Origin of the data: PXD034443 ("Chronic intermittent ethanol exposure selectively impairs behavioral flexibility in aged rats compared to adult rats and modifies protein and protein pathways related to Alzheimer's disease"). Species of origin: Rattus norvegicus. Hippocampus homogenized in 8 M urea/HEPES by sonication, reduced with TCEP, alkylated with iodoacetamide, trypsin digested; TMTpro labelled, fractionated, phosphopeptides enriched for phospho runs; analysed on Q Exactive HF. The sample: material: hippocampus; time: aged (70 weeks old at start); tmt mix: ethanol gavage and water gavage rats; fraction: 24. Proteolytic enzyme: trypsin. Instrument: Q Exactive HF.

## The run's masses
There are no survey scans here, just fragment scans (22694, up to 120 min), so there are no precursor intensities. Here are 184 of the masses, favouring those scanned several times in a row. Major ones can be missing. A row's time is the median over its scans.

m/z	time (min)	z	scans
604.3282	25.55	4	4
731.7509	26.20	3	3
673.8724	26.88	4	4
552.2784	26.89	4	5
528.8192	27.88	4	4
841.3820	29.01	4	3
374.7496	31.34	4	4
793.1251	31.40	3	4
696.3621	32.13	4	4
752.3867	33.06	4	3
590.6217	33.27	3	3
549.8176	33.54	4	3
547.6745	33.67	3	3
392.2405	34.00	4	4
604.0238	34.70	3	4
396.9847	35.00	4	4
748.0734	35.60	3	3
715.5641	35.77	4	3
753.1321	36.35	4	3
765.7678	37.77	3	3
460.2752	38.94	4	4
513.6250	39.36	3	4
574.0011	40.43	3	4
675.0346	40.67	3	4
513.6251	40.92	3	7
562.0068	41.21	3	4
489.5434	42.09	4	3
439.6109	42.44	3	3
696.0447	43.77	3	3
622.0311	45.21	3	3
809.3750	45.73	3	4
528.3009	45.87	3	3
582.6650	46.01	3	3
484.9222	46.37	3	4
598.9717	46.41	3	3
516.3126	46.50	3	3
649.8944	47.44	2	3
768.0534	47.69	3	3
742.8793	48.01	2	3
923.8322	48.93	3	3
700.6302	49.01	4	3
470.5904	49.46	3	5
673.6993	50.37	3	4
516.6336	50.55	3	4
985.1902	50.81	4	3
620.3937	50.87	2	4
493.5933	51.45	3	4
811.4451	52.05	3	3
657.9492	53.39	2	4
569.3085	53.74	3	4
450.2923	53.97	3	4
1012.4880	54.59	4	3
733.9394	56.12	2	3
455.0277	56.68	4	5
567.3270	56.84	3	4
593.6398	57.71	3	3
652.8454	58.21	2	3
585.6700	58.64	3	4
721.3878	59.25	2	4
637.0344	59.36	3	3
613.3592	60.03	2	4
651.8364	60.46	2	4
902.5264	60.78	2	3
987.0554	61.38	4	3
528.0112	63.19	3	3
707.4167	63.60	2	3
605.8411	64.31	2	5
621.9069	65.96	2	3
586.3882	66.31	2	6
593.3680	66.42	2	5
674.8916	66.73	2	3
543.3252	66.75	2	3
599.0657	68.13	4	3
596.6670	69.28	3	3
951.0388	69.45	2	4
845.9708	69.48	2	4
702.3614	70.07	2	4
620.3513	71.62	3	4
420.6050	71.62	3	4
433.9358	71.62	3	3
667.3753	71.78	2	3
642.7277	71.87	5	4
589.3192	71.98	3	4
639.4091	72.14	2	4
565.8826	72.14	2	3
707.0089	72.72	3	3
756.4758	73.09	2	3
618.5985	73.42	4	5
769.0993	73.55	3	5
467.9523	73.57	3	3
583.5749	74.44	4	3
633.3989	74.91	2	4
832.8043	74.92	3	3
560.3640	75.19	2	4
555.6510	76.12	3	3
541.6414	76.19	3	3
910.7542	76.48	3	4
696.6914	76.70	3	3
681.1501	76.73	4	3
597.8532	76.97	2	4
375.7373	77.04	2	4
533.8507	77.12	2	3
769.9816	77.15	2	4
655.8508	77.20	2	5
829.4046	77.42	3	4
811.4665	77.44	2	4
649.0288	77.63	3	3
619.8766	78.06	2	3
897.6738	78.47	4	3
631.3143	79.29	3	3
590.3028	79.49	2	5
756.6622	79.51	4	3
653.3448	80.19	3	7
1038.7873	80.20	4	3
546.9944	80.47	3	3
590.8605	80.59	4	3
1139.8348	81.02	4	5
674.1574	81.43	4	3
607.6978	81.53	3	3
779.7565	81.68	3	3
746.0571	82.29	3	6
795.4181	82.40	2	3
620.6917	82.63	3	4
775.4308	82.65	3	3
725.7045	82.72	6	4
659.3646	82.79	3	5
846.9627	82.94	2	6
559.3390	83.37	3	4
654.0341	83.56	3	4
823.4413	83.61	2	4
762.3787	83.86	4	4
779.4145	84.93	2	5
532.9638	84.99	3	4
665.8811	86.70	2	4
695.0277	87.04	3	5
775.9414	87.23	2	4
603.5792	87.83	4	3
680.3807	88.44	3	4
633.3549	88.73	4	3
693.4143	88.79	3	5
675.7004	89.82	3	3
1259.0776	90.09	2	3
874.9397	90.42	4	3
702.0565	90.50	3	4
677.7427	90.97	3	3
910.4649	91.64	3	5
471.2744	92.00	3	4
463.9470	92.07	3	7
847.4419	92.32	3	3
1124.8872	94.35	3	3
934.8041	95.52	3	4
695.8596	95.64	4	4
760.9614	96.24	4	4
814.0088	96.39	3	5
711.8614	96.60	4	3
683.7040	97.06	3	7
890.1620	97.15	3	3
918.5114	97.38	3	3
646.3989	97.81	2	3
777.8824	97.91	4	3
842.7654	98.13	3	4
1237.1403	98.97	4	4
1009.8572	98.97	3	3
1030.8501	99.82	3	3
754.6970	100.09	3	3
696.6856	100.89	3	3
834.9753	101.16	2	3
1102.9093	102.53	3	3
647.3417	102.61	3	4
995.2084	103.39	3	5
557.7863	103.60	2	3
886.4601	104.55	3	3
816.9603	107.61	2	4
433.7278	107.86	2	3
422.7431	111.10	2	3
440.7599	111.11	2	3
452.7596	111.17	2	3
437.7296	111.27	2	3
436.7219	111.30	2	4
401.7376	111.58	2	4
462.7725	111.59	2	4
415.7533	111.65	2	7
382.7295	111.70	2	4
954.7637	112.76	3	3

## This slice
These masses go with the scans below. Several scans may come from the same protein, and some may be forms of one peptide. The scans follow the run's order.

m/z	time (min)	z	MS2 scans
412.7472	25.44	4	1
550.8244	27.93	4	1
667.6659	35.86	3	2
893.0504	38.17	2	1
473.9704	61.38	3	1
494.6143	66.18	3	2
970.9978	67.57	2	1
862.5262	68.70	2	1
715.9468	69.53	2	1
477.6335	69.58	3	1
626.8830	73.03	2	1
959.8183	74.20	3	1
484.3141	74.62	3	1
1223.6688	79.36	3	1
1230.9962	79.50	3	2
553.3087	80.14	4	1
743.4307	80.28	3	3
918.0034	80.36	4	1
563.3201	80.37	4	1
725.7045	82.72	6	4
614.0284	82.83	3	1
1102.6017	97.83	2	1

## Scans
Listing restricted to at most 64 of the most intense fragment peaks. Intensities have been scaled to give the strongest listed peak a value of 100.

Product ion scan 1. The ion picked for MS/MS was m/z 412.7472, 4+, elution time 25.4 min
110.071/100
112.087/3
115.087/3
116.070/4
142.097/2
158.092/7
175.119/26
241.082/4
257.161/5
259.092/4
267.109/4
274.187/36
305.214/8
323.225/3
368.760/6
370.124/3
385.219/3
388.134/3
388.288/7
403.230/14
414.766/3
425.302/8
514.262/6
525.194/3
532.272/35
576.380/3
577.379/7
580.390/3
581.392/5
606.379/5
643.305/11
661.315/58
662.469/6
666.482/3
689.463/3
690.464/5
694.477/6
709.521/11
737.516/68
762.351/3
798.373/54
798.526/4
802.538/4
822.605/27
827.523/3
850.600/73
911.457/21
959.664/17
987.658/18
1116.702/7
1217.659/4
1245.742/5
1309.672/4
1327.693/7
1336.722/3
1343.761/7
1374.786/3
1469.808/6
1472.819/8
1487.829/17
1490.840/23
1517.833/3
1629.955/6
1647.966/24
Peaks accounted for:
175.119 y1
274.187 y2
403.230 y3
532.272 y4
661.315 y5
798.373 y6
911.457 y7
737.516 b1
850.600 b2
987.658 b3
1116.702 b4
1245.742 b5
1374.786 b6
158.092 y1-NH3
257.161 y2-NH3
385.219 y3-H2O
514.262 y4-H2O
643.305 y5-H2O
709.521 a1
822.605 a2
959.664 a3
1647.966 parent
241.082 int(EE-H2O)
259.092 int(EE)
267.109 int(HE)
370.124 int(EEE-H2O)
388.134 int(EEE)
525.194 int(HEEE)
110.071 imm H
112.087 imm R-NH3
305.214 cleaved tag
Candidates: {"(tmtpro)-K(tmtpro)IHEEEVR": "firm"}
Source protein: Glial fibrillary acidic protein (Gfap, P47819)

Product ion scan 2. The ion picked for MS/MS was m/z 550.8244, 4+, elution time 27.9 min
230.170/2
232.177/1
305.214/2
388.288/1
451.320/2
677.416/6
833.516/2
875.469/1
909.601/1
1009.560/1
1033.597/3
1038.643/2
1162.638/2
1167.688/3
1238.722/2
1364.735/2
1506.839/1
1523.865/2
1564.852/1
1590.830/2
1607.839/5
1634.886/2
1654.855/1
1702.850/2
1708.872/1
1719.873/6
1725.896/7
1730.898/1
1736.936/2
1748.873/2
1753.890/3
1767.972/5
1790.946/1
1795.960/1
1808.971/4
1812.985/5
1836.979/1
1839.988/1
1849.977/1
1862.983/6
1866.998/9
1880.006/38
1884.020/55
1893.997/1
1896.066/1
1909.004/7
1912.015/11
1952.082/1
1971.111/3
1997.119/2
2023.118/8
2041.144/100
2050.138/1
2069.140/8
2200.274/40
Peaks accounted for:
451.320 y1
677.416 y3
833.516 y4
1033.597 y6
1162.638 y7
909.601 b3
1038.643 b4
1167.688 b5
1238.722 b6
1523.865 b8
1506.839 b8-NH3
2200.274 parent
305.214 cleaved tag
Candidates: {"(tmtpro)-TAK(tmtpro)EEAERPEK(tmtpro)": "good"}
Source protein: Glucosidase 2 subunit beta (Prkcsh, F7EM53)

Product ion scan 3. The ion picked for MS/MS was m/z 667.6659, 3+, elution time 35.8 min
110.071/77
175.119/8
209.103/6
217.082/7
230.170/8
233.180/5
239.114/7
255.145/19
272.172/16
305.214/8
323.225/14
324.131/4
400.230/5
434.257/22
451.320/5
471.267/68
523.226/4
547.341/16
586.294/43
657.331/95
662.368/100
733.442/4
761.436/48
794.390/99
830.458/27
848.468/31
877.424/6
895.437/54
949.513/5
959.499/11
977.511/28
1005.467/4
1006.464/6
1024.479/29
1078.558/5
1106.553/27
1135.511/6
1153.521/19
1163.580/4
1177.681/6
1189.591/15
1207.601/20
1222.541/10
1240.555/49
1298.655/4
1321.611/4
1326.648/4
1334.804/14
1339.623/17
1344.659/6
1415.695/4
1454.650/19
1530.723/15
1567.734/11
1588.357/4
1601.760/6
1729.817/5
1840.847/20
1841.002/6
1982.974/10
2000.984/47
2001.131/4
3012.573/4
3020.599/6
Peaks accounted for:
175.119 y1
272.172 y2
400.230 y3
471.267 y4
586.294 y5
657.331 y6
794.390 y7
895.437 y8
1024.479 y9
1153.521 y10
1240.555 y11
1339.623 y12
1454.650 y13
1567.734 y14
434.257 b1
547.341 b2
662.368 b3
761.436 b4
848.468 b5
977.511 b6
1106.553 b7
1207.601 b8
1344.659 b9
1415.695 b10
1530.723 b11
1601.760 b12
1729.817 b13
255.145 y2-NH3
877.424 y8-H2O
1006.464 y9-H2O
1135.511 y10-H2O
1222.541 y11-H2O
1321.611 y12-H2O
830.458 b5-H2O
959.499 b6-H2O
1189.591 b8-H2O
1326.648 b9-H2O
733.442 a4
949.513 a6
1078.558 a7
2000.984 parent
209.103 int(HA)
217.082 int(SE)
239.114 int(TH)
324.131 int(HAD)
110.071 imm H
305.214 cleaved tag
Candidates: {"(tmtpro)-EIDVSEETHADAQPR": "firm"}
Source protein: Zinc finger, DBF-type containing 2 (Zdbf2, D4A582)

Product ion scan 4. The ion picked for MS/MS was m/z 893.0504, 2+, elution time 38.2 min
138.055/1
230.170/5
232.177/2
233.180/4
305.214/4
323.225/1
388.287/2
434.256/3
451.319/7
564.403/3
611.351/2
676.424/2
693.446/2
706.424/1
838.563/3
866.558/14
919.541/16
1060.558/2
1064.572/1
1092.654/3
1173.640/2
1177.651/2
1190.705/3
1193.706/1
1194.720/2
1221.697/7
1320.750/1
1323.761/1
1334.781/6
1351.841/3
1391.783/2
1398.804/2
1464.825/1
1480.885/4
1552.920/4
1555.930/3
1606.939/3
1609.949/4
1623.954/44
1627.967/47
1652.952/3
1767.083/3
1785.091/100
Peaks accounted for:
451.319 y1
564.403 y2
693.446 y3
919.541 y5
1351.841 y6
676.424 y6²⁺
434.256 b1
866.558 b2
1092.654 b4
1221.697 b5
611.351 b5²⁺
1334.781 b6
838.563 a2
1193.706 a5
1785.091 parent
305.214 cleaved tag
Candidates: {"(tmtpro)-EK(tmtpro)PEEIK(tmtpro)": "firm"}
Source protein: Integrin beta (Itgb8, A0ABK0L719)

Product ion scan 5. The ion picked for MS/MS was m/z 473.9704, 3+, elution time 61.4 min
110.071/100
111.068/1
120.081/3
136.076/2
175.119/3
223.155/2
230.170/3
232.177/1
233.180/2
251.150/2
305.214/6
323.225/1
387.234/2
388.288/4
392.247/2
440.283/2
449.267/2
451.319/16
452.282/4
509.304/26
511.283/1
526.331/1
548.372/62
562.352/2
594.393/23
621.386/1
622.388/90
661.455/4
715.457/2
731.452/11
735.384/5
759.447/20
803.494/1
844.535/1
Peaks accounted for:
451.319 y1
548.372 y2
661.455 y3
452.282 b1
509.304 b2
622.388 b3
759.447 b4
594.393 a3
731.452 a4
223.155 int(LH-CO)
251.150 int(LH)
110.071 imm H
120.081 imm F
305.214 cleaved tag
Candidates: {"(tmtpro)-FGLHLPK(tmtpro)": "firm"}
Source protein: YjeF N-terminal domain containing 3 (Yjefn3, F1M695)

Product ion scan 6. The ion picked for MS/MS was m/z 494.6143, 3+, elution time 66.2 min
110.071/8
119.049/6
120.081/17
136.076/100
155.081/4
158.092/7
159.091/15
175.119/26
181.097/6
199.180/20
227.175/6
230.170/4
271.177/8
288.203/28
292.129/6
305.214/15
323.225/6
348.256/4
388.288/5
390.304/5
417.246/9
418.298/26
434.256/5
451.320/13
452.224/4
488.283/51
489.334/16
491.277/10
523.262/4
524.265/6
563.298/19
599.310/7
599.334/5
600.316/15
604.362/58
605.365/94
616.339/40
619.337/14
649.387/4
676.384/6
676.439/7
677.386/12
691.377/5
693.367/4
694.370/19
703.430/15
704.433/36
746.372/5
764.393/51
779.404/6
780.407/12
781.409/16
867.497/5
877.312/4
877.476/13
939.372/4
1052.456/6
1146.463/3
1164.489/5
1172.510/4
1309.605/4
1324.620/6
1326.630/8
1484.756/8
Peaks accounted for:
175.119 y1
288.203 y2
417.246 y3
488.283 y4
616.339 y5
779.404 y6
418.298 b1
489.334 b2
604.362 b3
703.430 b4
158.092 y1-NH3
271.177 y2-NH3
599.310 y5-NH3
390.304 a1
292.129 int(YQ)
136.076 imm Y
305.214 cleaved tag
Candidates: {"(tmtpro)-LADVYQAELR": "firm"}
Source protein: Glial fibrillary acidic protein (Gfap, P47819)
Probable co-eluting peptide: (tmtpro)-EELIGIAYNR, 3+, precursor 494.61. Ions: y3 452.224, y4 523.262, b2 563.298, b3 676.384, y6 693.367

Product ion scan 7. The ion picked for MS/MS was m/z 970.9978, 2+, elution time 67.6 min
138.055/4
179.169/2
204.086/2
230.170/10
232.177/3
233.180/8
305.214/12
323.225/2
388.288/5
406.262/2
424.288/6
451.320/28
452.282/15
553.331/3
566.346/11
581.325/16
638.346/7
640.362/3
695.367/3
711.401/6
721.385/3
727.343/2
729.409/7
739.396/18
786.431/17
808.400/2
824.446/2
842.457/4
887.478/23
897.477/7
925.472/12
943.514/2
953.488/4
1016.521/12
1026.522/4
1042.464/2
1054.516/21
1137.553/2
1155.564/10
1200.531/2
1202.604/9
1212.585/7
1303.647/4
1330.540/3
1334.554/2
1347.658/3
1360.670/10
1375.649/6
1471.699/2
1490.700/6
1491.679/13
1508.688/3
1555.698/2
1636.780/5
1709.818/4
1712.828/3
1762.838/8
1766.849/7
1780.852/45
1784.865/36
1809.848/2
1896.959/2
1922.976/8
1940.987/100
Peaks accounted for:
451.320 y1
566.346 y2
729.409 y3
786.431 y4
887.478 y5
1016.521 y6
1202.604 y7
1303.647 y8
1360.670 y9
452.282 b1
581.325 b2
638.346 b3
739.396 b4
925.472 b5
1054.516 b6
1155.564 b7
1212.585 b8
1375.649 b9
711.401 y3-H2O
1471.699 y10-H2O
721.385 b4-H2O
1137.553 b7-H2O
424.288 a1
553.331 a2
897.477 a5
1026.522 a6
1347.658 a9
1940.987 parent
305.214 cleaved tag
Candidates: {"(tmtpro)-FEGTWETGYDK(tmtpro)": "firm"}
Source protein: Adhesion G protein-coupled receptor L1 (Adgrl1, O88917)

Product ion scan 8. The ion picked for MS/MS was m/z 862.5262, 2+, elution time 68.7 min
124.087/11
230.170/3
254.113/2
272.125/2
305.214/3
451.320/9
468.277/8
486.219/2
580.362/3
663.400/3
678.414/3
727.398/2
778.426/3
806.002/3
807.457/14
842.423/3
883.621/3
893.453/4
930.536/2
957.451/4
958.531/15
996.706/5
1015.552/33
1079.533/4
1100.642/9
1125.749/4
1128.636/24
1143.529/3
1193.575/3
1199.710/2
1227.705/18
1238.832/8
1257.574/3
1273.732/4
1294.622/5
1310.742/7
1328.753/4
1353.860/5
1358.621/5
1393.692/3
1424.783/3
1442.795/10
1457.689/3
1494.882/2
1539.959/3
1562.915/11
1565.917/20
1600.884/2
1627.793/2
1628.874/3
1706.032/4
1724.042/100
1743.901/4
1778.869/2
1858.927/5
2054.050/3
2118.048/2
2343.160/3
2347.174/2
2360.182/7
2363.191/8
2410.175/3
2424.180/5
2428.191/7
Peaks accounted for:
451.320 y1
883.621 y2
996.706 y3
1125.749 y4
1238.832 y5
1353.860 y6
1539.959 y8
806.002 y9²⁺
272.125 b3
486.219 b5
1273.732 b9
254.113 b3-H2O
1724.042 parent
305.214 cleaved tag
Candidates: {"(ac)-AASVDLELK(tmtpro)K(tmtpro)": "good"}
Source protein: Prefoldin subunit 1 (Pfdn1, A0A8I6A4I0)

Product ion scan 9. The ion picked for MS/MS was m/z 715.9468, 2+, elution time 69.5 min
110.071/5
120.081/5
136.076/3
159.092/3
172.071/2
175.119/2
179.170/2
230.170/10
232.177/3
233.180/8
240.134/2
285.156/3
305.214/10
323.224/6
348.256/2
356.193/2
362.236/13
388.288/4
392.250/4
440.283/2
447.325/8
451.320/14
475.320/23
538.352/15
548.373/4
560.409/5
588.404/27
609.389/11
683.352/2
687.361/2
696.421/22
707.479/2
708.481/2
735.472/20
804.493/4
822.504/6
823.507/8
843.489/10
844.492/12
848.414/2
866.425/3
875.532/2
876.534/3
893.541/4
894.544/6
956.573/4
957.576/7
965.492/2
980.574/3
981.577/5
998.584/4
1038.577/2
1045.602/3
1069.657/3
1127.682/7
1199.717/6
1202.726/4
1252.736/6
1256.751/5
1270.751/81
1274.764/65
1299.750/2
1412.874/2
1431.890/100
Peaks accounted for:
451.320 y1
538.352 y2
609.389 y3
696.421 y4
843.489 y5
956.573 y6
1069.657 y7
362.236 b1
475.320 b2
588.404 b3
735.472 b4
822.504 b5
893.541 b6
980.574 b7
804.493 b5-H2O
875.532 b6-H2O
447.325 a2
560.409 a3
707.479 a4
120.081 imm F
305.214 cleaved tag
Candidates: {"(tmtpro)-GLLFSASK(tmtpro)": "firm"}
Source protein: SEC14-like protein 2 (Sec14l2, Q99MS0)

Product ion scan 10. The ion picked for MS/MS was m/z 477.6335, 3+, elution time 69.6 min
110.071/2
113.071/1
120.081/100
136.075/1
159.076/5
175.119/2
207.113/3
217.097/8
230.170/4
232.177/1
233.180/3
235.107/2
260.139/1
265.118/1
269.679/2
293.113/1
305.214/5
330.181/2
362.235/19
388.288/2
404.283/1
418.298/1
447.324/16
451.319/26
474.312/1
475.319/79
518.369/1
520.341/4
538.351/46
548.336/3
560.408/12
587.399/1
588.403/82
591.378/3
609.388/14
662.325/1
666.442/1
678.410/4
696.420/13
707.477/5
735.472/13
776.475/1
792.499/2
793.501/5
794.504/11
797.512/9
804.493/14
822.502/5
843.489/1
The same neutral mass as scan 9, at another charge and at about the same time. Shared peaks include that scan's b3, b4, b5, y1, y2, y3, y4 and y5.
Peaks accounted for:
451.319 y1
538.351 y2
269.679 y2²⁺
609.388 y3
696.420 y4
843.489 y5
362.235 b1
475.319 b2
588.403 b3
735.472 b4
822.502 b5
520.341 y2-H2O
591.378 y3-H2O
678.410 y4-H2O
804.493 b5-H2O
447.324 a2
560.408 a3
707.477 a4
794.504 a5
159.076 int(SA)
207.113 int(FS-CO)
217.097 int(FS-H2O)
235.107 int(FS)
120.081 imm F
305.214 cleaved tag
Candidates: {"(tmtpro)-GLLFSASK(tmtpro)": "firm"}
Source protein: SEC14-like protein 2 (Sec14l2, Q99MS0)

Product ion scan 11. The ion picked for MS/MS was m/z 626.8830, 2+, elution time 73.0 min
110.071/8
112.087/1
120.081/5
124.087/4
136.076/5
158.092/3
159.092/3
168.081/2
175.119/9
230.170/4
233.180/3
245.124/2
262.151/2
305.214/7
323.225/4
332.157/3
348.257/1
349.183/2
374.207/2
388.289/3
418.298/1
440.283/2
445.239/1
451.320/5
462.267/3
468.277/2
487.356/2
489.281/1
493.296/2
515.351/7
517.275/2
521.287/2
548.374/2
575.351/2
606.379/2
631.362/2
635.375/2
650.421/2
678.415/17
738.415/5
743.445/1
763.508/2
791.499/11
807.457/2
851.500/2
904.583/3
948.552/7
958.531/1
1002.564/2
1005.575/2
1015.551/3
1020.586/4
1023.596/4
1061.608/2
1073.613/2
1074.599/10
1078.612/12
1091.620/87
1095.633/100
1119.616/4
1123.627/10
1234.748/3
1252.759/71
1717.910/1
Peaks accounted for:
175.119 y1
262.151 y2
349.183 y3
462.267 y4
575.351 y5
738.415 y6
851.500 y7
515.351 b2
678.415 b3
791.499 b4
904.583 b5
158.092 y1-NH3
245.124 y2-NH3
332.157 y3-NH3
445.239 y4-NH3
487.356 a2
650.421 a3
763.508 a4
1252.759 parent
112.087 imm R-NH3
136.076 imm Y
305.214 cleaved tag
Candidates: {"(tmtpro)-PLYILSSR": "firm"}
Source protein: Glucosidase 2 subunit beta (Prkcsh, F7EM53)

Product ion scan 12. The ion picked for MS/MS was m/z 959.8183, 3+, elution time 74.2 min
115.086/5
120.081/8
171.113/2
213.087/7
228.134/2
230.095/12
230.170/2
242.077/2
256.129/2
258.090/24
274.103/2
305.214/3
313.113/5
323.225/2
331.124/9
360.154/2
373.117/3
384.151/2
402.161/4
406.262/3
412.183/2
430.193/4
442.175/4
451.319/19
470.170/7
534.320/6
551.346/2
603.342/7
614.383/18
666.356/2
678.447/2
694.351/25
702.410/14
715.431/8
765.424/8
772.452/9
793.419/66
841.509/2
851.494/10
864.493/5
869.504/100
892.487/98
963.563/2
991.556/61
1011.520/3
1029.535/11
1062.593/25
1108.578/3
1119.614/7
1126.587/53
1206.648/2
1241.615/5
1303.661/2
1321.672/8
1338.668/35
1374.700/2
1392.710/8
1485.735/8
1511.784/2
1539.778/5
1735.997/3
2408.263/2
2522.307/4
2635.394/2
Peaks accounted for:
451.319 y1
614.383 y2
715.431 y3
772.452 y4
869.504 y5
1029.535 y6
1126.587 y7
1241.615 y8
1338.668 y9
1485.735 y10
406.262 b1
534.320 b2
694.351 b3
793.419 b4
892.487 b5
991.556 b6
1062.593 b7
1119.614 b8
1206.648 b9
1321.672 b10
1392.710 b11
1539.778 b12
851.494 y5-H2O
1011.520 y6-H2O
1108.578 y7-H2O
1303.661 b10-H2O
1374.700 b11-H2O
666.356 a3
765.424 a4
864.493 a5
963.563 a6
1511.784 a12
171.113 int(VA)
213.087 int(PD)
228.134 int(VAG)
230.095 int(PC(cam)-CO)
256.129 int(PGT)
258.090 int(PC(cam))
274.103 int(SDA)
331.124 int(AGSD)
360.154 int(FPD)
373.117 int(DPC(cam))
470.170 int(PDPC(cam))
120.081 imm F
305.214 cleaved tag
Candidates: {"(tmtpro)-TQC(cam)VVVAGSDAFPDPC(cam)PGTYK(tmtpro)": "firm"}
Source protein: Adhesion G protein-coupled receptor L1 (Adgrl1, O88917)

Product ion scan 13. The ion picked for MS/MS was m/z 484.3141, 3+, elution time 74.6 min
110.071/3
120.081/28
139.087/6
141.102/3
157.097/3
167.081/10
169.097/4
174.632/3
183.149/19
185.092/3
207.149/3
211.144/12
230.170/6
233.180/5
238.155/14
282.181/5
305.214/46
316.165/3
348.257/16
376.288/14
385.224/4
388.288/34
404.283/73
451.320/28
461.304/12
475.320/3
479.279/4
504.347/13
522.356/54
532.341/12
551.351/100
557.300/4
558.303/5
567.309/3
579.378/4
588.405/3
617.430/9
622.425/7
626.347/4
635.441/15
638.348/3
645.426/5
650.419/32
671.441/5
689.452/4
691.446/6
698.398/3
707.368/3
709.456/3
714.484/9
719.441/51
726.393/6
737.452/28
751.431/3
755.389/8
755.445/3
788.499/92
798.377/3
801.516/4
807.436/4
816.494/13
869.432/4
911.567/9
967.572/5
Peaks accounted for: none made
Candidates: no peptide assigned

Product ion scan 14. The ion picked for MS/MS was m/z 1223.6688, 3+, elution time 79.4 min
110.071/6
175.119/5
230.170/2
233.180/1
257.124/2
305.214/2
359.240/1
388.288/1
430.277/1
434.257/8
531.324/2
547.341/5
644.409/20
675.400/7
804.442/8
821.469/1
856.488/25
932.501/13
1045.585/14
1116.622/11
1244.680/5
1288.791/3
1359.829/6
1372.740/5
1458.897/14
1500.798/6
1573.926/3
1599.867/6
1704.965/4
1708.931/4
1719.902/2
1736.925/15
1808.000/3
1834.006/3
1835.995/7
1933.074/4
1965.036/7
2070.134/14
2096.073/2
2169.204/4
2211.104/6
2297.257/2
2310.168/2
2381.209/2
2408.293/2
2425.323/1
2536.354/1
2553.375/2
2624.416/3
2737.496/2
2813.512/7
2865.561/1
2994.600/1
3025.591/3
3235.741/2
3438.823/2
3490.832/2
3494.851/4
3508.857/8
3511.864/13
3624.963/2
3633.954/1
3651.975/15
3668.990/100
Peaks accounted for:
175.119 y1
359.240 y3
430.277 y4
531.324 y5
644.409 y6
856.488 y8
1288.791 y9
1359.829 y10
1458.897 y11
1573.926 y12
1704.965 y13
1834.006 y14
1933.074 y15
2070.134 y16
2169.204 y17
2297.257 y18
2425.323 y19
2553.375 y20
2624.416 y21
2737.496 y22
2865.561 y23
2994.600 y24
3235.741 y26
434.257 b1
547.341 b2
675.400 b3
804.442 b4
932.501 b5
1045.585 b6
1116.622 b7
1244.680 b8
1372.740 b9
1500.798 b10
1599.867 b11
1736.925 b12
1835.995 b13
1965.036 b14
2096.073 b15
2211.104 b16
2310.168 b17
2381.209 b18
2813.512 b19
3025.591 b21
2408.293 y19-NH3
2536.354 y20-NH3
1719.902 b12-NH3
1708.931 a12
1808.000 a13
3668.990 parent
257.124 int(QQ)
110.071 imm H
305.214 cleaved tag
Candidates: {"(tmtpro)-ELQEQLAQQQVHVEMDVAK(tmtpro)PDLTAALR": "firm"}
Source protein: Glial fibrillary acidic protein (Gfap, P47819)

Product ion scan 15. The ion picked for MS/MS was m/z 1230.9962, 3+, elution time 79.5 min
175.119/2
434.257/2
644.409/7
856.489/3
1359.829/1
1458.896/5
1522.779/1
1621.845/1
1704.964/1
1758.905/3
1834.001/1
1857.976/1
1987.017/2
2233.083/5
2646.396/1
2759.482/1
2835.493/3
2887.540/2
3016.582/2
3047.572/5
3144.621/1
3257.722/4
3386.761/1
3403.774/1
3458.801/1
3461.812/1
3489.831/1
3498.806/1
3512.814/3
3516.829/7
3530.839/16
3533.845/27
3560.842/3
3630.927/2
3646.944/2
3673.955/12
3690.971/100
Peaks accounted for: none made
Candidates: unassigned

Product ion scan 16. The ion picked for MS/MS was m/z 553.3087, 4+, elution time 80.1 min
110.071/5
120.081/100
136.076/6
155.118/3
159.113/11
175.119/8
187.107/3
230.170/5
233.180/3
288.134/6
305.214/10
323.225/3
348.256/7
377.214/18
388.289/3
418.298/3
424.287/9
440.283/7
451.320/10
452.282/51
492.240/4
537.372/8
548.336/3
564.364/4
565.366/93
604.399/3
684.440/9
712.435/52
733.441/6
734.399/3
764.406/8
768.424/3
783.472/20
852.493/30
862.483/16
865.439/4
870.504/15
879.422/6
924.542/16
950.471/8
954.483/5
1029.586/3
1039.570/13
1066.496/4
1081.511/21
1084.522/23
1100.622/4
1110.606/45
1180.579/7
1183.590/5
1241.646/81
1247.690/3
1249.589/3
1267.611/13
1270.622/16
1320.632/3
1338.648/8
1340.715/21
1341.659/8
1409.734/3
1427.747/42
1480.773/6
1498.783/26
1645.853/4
Peaks accounted for:
175.119 y1
377.214 y3
492.240 y4
924.542 y5
1039.570 y6
1110.606 y7
1241.646 y8
1340.715 y9
1427.747 y10
1498.783 y11
1645.853 y12
452.282 b1
565.366 b2
712.435 b3
783.472 b4
870.504 b5
1100.622 b7
1409.734 y10-H2O
1480.773 y11-H2O
852.493 b5-H2O
424.287 a1
537.372 a2
684.440 a3
159.113 int(SV-CO)
187.107 int(SV)
548.336 int(DK(tmtpro))
734.399 int(ADK(tmtpro)D)
764.406 int(DK(tmtpro)DT)
120.081 imm F
305.214 cleaved tag
Candidates: {"(tmtpro)-FLFASVMADK(tmtpro)DTTR": "firm"}
Source protein: Sortilin (Sort1, O54861)

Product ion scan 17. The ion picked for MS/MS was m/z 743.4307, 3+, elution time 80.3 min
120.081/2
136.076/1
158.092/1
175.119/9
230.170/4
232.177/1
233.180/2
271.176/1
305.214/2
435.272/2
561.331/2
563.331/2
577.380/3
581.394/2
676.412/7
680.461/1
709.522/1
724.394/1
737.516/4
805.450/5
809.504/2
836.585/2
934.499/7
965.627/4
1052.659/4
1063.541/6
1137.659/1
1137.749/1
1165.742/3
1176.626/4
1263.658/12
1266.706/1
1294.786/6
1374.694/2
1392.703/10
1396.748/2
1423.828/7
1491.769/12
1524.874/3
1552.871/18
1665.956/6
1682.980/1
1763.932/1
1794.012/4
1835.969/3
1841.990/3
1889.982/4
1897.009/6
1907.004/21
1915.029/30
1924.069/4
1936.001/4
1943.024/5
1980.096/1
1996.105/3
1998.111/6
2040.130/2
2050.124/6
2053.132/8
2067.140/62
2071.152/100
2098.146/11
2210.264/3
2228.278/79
Peaks accounted for:
175.119 y1
435.272 y3
563.331 y4
676.412 y5
805.450 y6
934.499 y7
1063.541 y8
1176.626 y9
1263.658 y10
1392.703 y11
1491.769 y12
737.516 b1
836.585 b2
965.627 b3
1052.659 b4
1165.742 b5
1294.786 b6
1423.828 b7
1552.871 b8
1665.956 b9
1794.012 b10
158.092 y1-NH3
271.176 y2-NH3
1374.694 y11-H2O
1924.069 b11-NH3
709.522 a1
1137.749 a5
1524.874 a8
2228.278 parent
120.081 imm F
305.214 cleaved tag
Candidates: {"(tmtpro)-K(tmtpro)VESLEEEIQFLR": "firm"}
Source protein: Glial fibrillary acidic protein (Gfap, P47819)

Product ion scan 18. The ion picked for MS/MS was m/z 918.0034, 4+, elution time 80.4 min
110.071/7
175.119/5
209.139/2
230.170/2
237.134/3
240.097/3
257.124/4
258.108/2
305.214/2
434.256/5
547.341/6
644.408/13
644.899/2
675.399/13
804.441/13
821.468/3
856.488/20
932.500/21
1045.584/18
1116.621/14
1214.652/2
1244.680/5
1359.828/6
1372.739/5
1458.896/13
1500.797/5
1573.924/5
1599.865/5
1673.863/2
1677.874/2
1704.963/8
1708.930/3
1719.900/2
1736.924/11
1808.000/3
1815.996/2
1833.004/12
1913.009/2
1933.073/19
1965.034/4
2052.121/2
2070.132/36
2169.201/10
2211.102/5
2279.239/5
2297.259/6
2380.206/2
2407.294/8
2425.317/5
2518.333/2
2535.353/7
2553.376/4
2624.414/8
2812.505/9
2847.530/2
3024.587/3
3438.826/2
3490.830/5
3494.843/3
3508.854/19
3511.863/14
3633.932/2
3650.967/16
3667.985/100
The same neutral mass as scan 14, in a different charge state. The peaks in common include that scan's y13, y15, y16, y17, y18, y19, y20 and y21.
Peaks accounted for:
175.119 y1
644.408 y6
856.488 y8
644.899 y9²⁺
1359.828 y10
1458.896 y11
1573.924 y12
1704.963 y13
1933.073 y15
2070.132 y16
2169.201 y17
2297.259 y18
2425.317 y19
2553.376 y20
2624.414 y21
434.256 b1
547.341 b2
675.399 b3
804.441 b4
932.500 b5
1045.584 b6
1116.621 b7
1244.680 b8
1372.739 b9
1500.797 b10
1599.865 b11
1736.924 b12
1965.034 b14
2211.102 b16
1815.996 y14-H2O
2052.121 y16-H2O
2279.239 y18-H2O
2407.294 y19-H2O
2535.353 y20-H2O
2847.530 y23-H2O
1719.900 b12-NH3
1708.930 a12
209.139 int(VH-CO)
237.134 int(VH)
240.097 int(QE-H2O)
257.124 int(QQ)
258.108 int(QE)
110.071 imm H
305.214 cleaved tag
Candidates: {"(tmtpro)-ELQEQLAQQQVHVEMDVAK(tmtpro)PDLTAALR": "firm"}
Source protein: Glial fibrillary acidic protein (Gfap, P47819)

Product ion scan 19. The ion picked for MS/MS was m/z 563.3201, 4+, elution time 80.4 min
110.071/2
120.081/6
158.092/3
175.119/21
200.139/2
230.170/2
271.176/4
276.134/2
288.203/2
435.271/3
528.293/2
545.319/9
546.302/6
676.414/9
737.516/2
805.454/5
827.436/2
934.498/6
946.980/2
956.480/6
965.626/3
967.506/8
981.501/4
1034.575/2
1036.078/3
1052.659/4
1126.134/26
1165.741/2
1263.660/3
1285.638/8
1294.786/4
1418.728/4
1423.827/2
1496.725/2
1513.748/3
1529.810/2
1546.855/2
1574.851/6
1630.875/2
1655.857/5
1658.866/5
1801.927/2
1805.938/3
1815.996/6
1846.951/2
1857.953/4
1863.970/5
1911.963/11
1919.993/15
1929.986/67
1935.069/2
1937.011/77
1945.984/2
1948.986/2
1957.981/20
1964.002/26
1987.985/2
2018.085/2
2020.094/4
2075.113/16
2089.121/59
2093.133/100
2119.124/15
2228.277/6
Against scan 17, this peptide measures about 21.98 Da heavier. The peaks in common include that scan's b3, b4, b5, b6, y1, y3, y5 and y6. Shifted by that mass: scan 17's b8 to 1574.851, b10 to 1815.996, y7 to 956.480, y10 to 1285.638, y12 to 1513.748.
Peaks accounted for:
175.119 y1
288.203 y2
435.271 y3
676.414 y5
805.454 y6
956.480 y7
1285.638 y10
1513.748 y12
737.516 b1
965.626 b3
1052.659 b4
1165.741 b5
1294.786 b6
1574.851 b8
1815.996 b10
158.092 y1-NH3
271.176 y2-NH3
545.319 y4-H2O
546.302 y4-NH3
1496.725 y12-NH3
1546.855 a8
120.081 imm F
Candidates: {"(tmtpro)-K(tmtpro)VESLEEEIQFLR and a sodium ion in place of a proton (+21.982 Da), position not fixed by the fragments": "good"}
Source protein: Glial fibrillary acidic protein (Gfap, P47819)

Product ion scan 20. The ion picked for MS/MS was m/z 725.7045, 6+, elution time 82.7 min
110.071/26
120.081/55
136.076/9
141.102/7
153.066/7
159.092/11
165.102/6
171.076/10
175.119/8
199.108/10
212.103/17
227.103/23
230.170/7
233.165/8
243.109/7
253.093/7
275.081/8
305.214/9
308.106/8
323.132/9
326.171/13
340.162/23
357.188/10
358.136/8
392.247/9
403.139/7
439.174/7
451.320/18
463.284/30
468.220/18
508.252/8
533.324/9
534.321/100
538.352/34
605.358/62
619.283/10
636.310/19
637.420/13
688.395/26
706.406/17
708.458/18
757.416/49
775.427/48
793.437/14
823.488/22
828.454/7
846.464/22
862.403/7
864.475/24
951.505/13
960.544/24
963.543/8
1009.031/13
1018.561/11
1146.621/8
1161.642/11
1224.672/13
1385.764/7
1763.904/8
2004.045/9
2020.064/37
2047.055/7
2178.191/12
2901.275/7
Peaks accounted for:
451.320 y1
538.352 y2
637.420 y3
708.458 y4
823.488 y5
960.544 y6
1146.621 y7
1763.904 y12
392.247 b1
463.284 b2
534.321 b3
605.358 b4
706.406 b5
793.437 b6
864.475 b7
963.543 b8
688.395 b5-H2O
775.427 b6-H2O
846.464 b7-H2O
199.108 int(PE-CO)
212.103 int(PN)
227.103 int(PE)
243.109 int(NQ)
253.093 int(HD)
275.081 int(C(cam)N)
308.106 int(FC(cam))
326.171 int(PEV)
340.162 int(PNQ)
358.136 int(NNE)
403.139 int(C(cam)NQ)
439.174 int(WHD)
468.220 int(PNQQ)
508.252 int(PAPNQ)
636.310 int(PAPNQQ)
110.071 imm H
120.081 imm F
159.092 imm W
305.214 cleaved tag
Candidates: {"(tmtpro)-SAAATSAVPAPNQQPEVFC(cam)NQIFINNEWHDAVSK(tmtpro)": "good"}
Source protein: Aldehyde dehydrogenase, mitochondrial (Aldh2, P11884)

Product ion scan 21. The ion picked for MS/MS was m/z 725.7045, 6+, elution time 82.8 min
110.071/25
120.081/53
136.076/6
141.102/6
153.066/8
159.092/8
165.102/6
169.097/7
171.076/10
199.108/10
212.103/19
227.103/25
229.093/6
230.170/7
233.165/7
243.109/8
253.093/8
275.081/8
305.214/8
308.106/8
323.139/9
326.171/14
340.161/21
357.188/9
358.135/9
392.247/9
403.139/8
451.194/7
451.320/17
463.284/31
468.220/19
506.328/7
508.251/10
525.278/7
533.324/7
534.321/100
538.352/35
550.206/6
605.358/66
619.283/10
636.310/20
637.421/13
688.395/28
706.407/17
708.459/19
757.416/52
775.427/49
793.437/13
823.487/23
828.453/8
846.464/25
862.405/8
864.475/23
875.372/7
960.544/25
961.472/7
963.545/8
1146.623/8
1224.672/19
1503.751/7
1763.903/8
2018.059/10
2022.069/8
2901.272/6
Same precursor as scan 20 and at about the same time. Recurring here: scan 20's y1, y2, y3, y4, y5, y6, y7 and y12.
Peaks accounted for:
451.320 y1
538.352 y2
637.421 y3
708.459 y4
823.487 y5
960.544 y6
1146.623 y7
1503.751 y10
1763.903 y12
392.247 b1
463.284 b2
534.321 b3
605.358 b4
706.407 b5
793.437 b6
864.475 b7
963.545 b8
688.395 b5-H2O
775.427 b6-H2O
846.464 b7-H2O
506.328 a3
141.102 int(PA-CO)
169.097 int(PA)
199.108 int(PE-CO)
212.103 int(PN)
227.103 int(PE)
229.093 int(NN)
243.109 int(NQ)
253.093 int(HD)
275.081 int(C(cam)N)
308.106 int(FC(cam))
326.171 int(PEV)
340.161 int(PNQ)
358.135 int(NNE)
403.139 int(C(cam)NQ)
468.220 int(PNQQ)
508.251 int(PAPNQ)
550.206 int(FC(cam)NQ)
636.310 int(PAPNQQ)
110.071 imm H
120.081 imm F
159.092 imm W
305.214 cleaved tag
Candidates: {"(tmtpro)-SAAATSAVPAPNQQPEVFC(cam)NQIFINNEWHDAVSK(tmtpro)": "firm"}
Source protein: Aldehyde dehydrogenase, mitochondrial (Aldh2, P11884)

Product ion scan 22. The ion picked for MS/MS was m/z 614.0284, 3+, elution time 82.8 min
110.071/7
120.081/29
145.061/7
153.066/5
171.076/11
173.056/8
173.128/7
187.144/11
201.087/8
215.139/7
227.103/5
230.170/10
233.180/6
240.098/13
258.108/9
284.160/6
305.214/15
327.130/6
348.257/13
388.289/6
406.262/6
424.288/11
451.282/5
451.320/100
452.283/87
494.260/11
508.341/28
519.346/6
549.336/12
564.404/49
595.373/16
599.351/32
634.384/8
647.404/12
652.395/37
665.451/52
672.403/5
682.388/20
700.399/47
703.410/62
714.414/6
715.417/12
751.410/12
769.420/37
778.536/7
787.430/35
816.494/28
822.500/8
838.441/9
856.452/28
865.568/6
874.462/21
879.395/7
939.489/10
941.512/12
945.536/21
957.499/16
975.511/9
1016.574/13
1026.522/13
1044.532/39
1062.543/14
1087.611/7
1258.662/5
Peaks accounted for:
451.320 y1
564.404 y2
665.451 y3
778.536 y4
865.568 y5
452.283 b1
599.351 b2
700.399 b3
787.430 b4
874.462 b5
975.511 b6
1062.543 b7
682.388 b3-H2O
769.420 b4-H2O
856.452 b5-H2O
957.499 b6-H2O
1044.532 b7-H2O
1258.662 b9-H2O
424.288 a1
672.403 a3
187.144 int(LT-CO)
215.139 int(LT)
120.081 imm F
305.214 cleaved tag
Candidates: {"(tmtpro)-FFTSSTSLTLK(tmtpro)": "firm"}
Source protein: Nuclear pore complex protein Nup88 (Nup88, O08658)
Probable co-eluting peptide: (tmtpro)-FPPGLEAAEQSAEGLGSGK(tmtpro), 4+, precursor 614.08. Ions: y2 508.341, b2 549.336, y3 595.373, y4 652.395, b4 703.410, b5 816.494, y6 822.500, b6 945.536, b7 1016.574, b8 1087.611

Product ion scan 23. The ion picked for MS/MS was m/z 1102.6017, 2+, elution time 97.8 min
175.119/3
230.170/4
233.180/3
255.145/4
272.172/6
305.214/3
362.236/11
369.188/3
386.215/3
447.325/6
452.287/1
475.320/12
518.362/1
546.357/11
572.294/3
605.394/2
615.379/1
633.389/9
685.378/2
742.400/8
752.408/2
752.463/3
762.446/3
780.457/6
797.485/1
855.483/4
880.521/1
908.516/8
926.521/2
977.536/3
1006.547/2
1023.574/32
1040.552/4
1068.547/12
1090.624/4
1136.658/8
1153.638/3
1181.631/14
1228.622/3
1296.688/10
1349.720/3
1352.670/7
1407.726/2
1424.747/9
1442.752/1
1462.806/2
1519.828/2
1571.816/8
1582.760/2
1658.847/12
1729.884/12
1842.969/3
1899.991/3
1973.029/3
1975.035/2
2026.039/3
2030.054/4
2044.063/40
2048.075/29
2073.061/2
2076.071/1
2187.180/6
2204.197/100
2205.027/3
Peaks accounted for:
175.119 y1
272.172 y2
386.215 y3
572.294 y4
685.378 y5
742.400 y6
855.483 y7
926.521 y8
1023.574 y9
1136.658 y10
1296.688 y11
1424.747 y12
1571.816 y13
1658.847 y14
1729.884 y15
1842.969 y16
362.236 b1
475.320 b2
546.357 b3
633.389 b4
780.457 b5
908.516 b6
1068.547 b7
1181.631 b8
1349.720 b10
1462.806 b11
1519.828 b12
255.145 y2-NH3
369.188 y3-NH3
1006.547 y9-NH3
1407.726 y12-NH3
615.379 b4-H2O
762.446 b5-H2O
447.325 a2
518.362 a3
605.394 a4
752.463 a5
880.521 a6
1040.552 a7
1153.638 a8
2204.197 parent
452.287 int(PALGL)
305.214 cleaved tag
Candidates: {"(tmtpro)-GIASFQC(cam)LPALGLWNPR": "firm"}
Source protein: Adhesion G protein-coupled receptor L1 (Adgrl1, O88917)

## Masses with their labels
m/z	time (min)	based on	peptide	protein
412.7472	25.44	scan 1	(tmtpro)-K(tmtpro)IHEEEVR	Gfap
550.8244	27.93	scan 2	(tmtpro)-TAK(tmtpro)EEAERPEK(tmtpro)	Prkcsh
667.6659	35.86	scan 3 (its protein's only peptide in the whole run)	(tmtpro)-EIDVSEETHADAQPR	Zdbf2 (rests on one peptide)
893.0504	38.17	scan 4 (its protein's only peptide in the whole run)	(tmtpro)-EK(tmtpro)PEEIK(tmtpro)	Itgb8 (rests on one peptide)
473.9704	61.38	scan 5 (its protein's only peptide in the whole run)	(tmtpro)-FGLHLPK(tmtpro)	Yjefn3 (rests on one peptide)
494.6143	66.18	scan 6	(tmtpro)-LADVYQAELR	Gfap
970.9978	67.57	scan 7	(tmtpro)-FEGTWETGYDK(tmtpro)	Adgrl1
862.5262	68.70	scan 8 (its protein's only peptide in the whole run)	(ac)-AASVDLELK(tmtpro)K(tmtpro)	Pfdn1 (rests on one peptide)
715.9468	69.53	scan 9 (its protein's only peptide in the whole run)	(tmtpro)-GLLFSASK(tmtpro)	Sec14l2 (rests on one peptide)
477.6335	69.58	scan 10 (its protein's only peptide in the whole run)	(tmtpro)-GLLFSASK(tmtpro)	Sec14l2 (rests on one peptide)
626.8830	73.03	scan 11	(tmtpro)-PLYILSSR	Prkcsh
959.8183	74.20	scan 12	(tmtpro)-TQC(cam)VVVAGSDAFPDPC(cam)PGTYK(tmtpro)	Adgrl1
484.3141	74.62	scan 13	unknown	-
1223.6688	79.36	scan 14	(tmtpro)-ELQEQLAQQQVHVEMDVAK(tmtpro)PDLTAALR	Gfap
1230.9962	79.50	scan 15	unknown	-
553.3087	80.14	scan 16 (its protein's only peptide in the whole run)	(tmtpro)-FLFASVMADK(tmtpro)DTTR	Sort1 (rests on one peptide)
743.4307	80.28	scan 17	(tmtpro)-K(tmtpro)VESLEEEIQFLR	Gfap
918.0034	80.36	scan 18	(tmtpro)-ELQEQLAQQQVHVEMDVAK(tmtpro)PDLTAALR	Gfap
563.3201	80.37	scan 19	(tmtpro)-K(tmtpro)VESLEEEIQFLR + a sodium ion in place of a proton (+21.982 Da) (site open)	Gfap
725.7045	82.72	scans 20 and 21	(tmtpro)-SAAATSAVPAPNQQPEVFC(cam)NQIFINNEWHDAVSK(tmtpro)	Aldh2
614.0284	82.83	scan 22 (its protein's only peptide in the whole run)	(tmtpro)-FFTSSTSLTLK(tmtpro)	Nup88 (rests on one peptide)
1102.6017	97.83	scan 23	(tmtpro)-GIASFQC(cam)LPALGLWNPR	Adgrl1

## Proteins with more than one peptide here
- Scans 1, 6, 14, 17, 18 and 19: 4 peptides of Glial fibrillary acidic protein (Gfap, P47819). These scans cover residues 110-119 and 187-234 of its 430 residues.
- Scans 2 and 11: 2 peptides of Glucosidase 2 subunit beta (Prkcsh, F7EM53). These scans cover residues 83-90 and 177-187 of its 525 residues.
- Scans 7, 12 and 23: 3 peptides of Adhesion G protein-coupled receptor L1 (Adgrl1, O88917). These scans cover residues 100-120, 302-312 and 509-525 of its 1515 residues.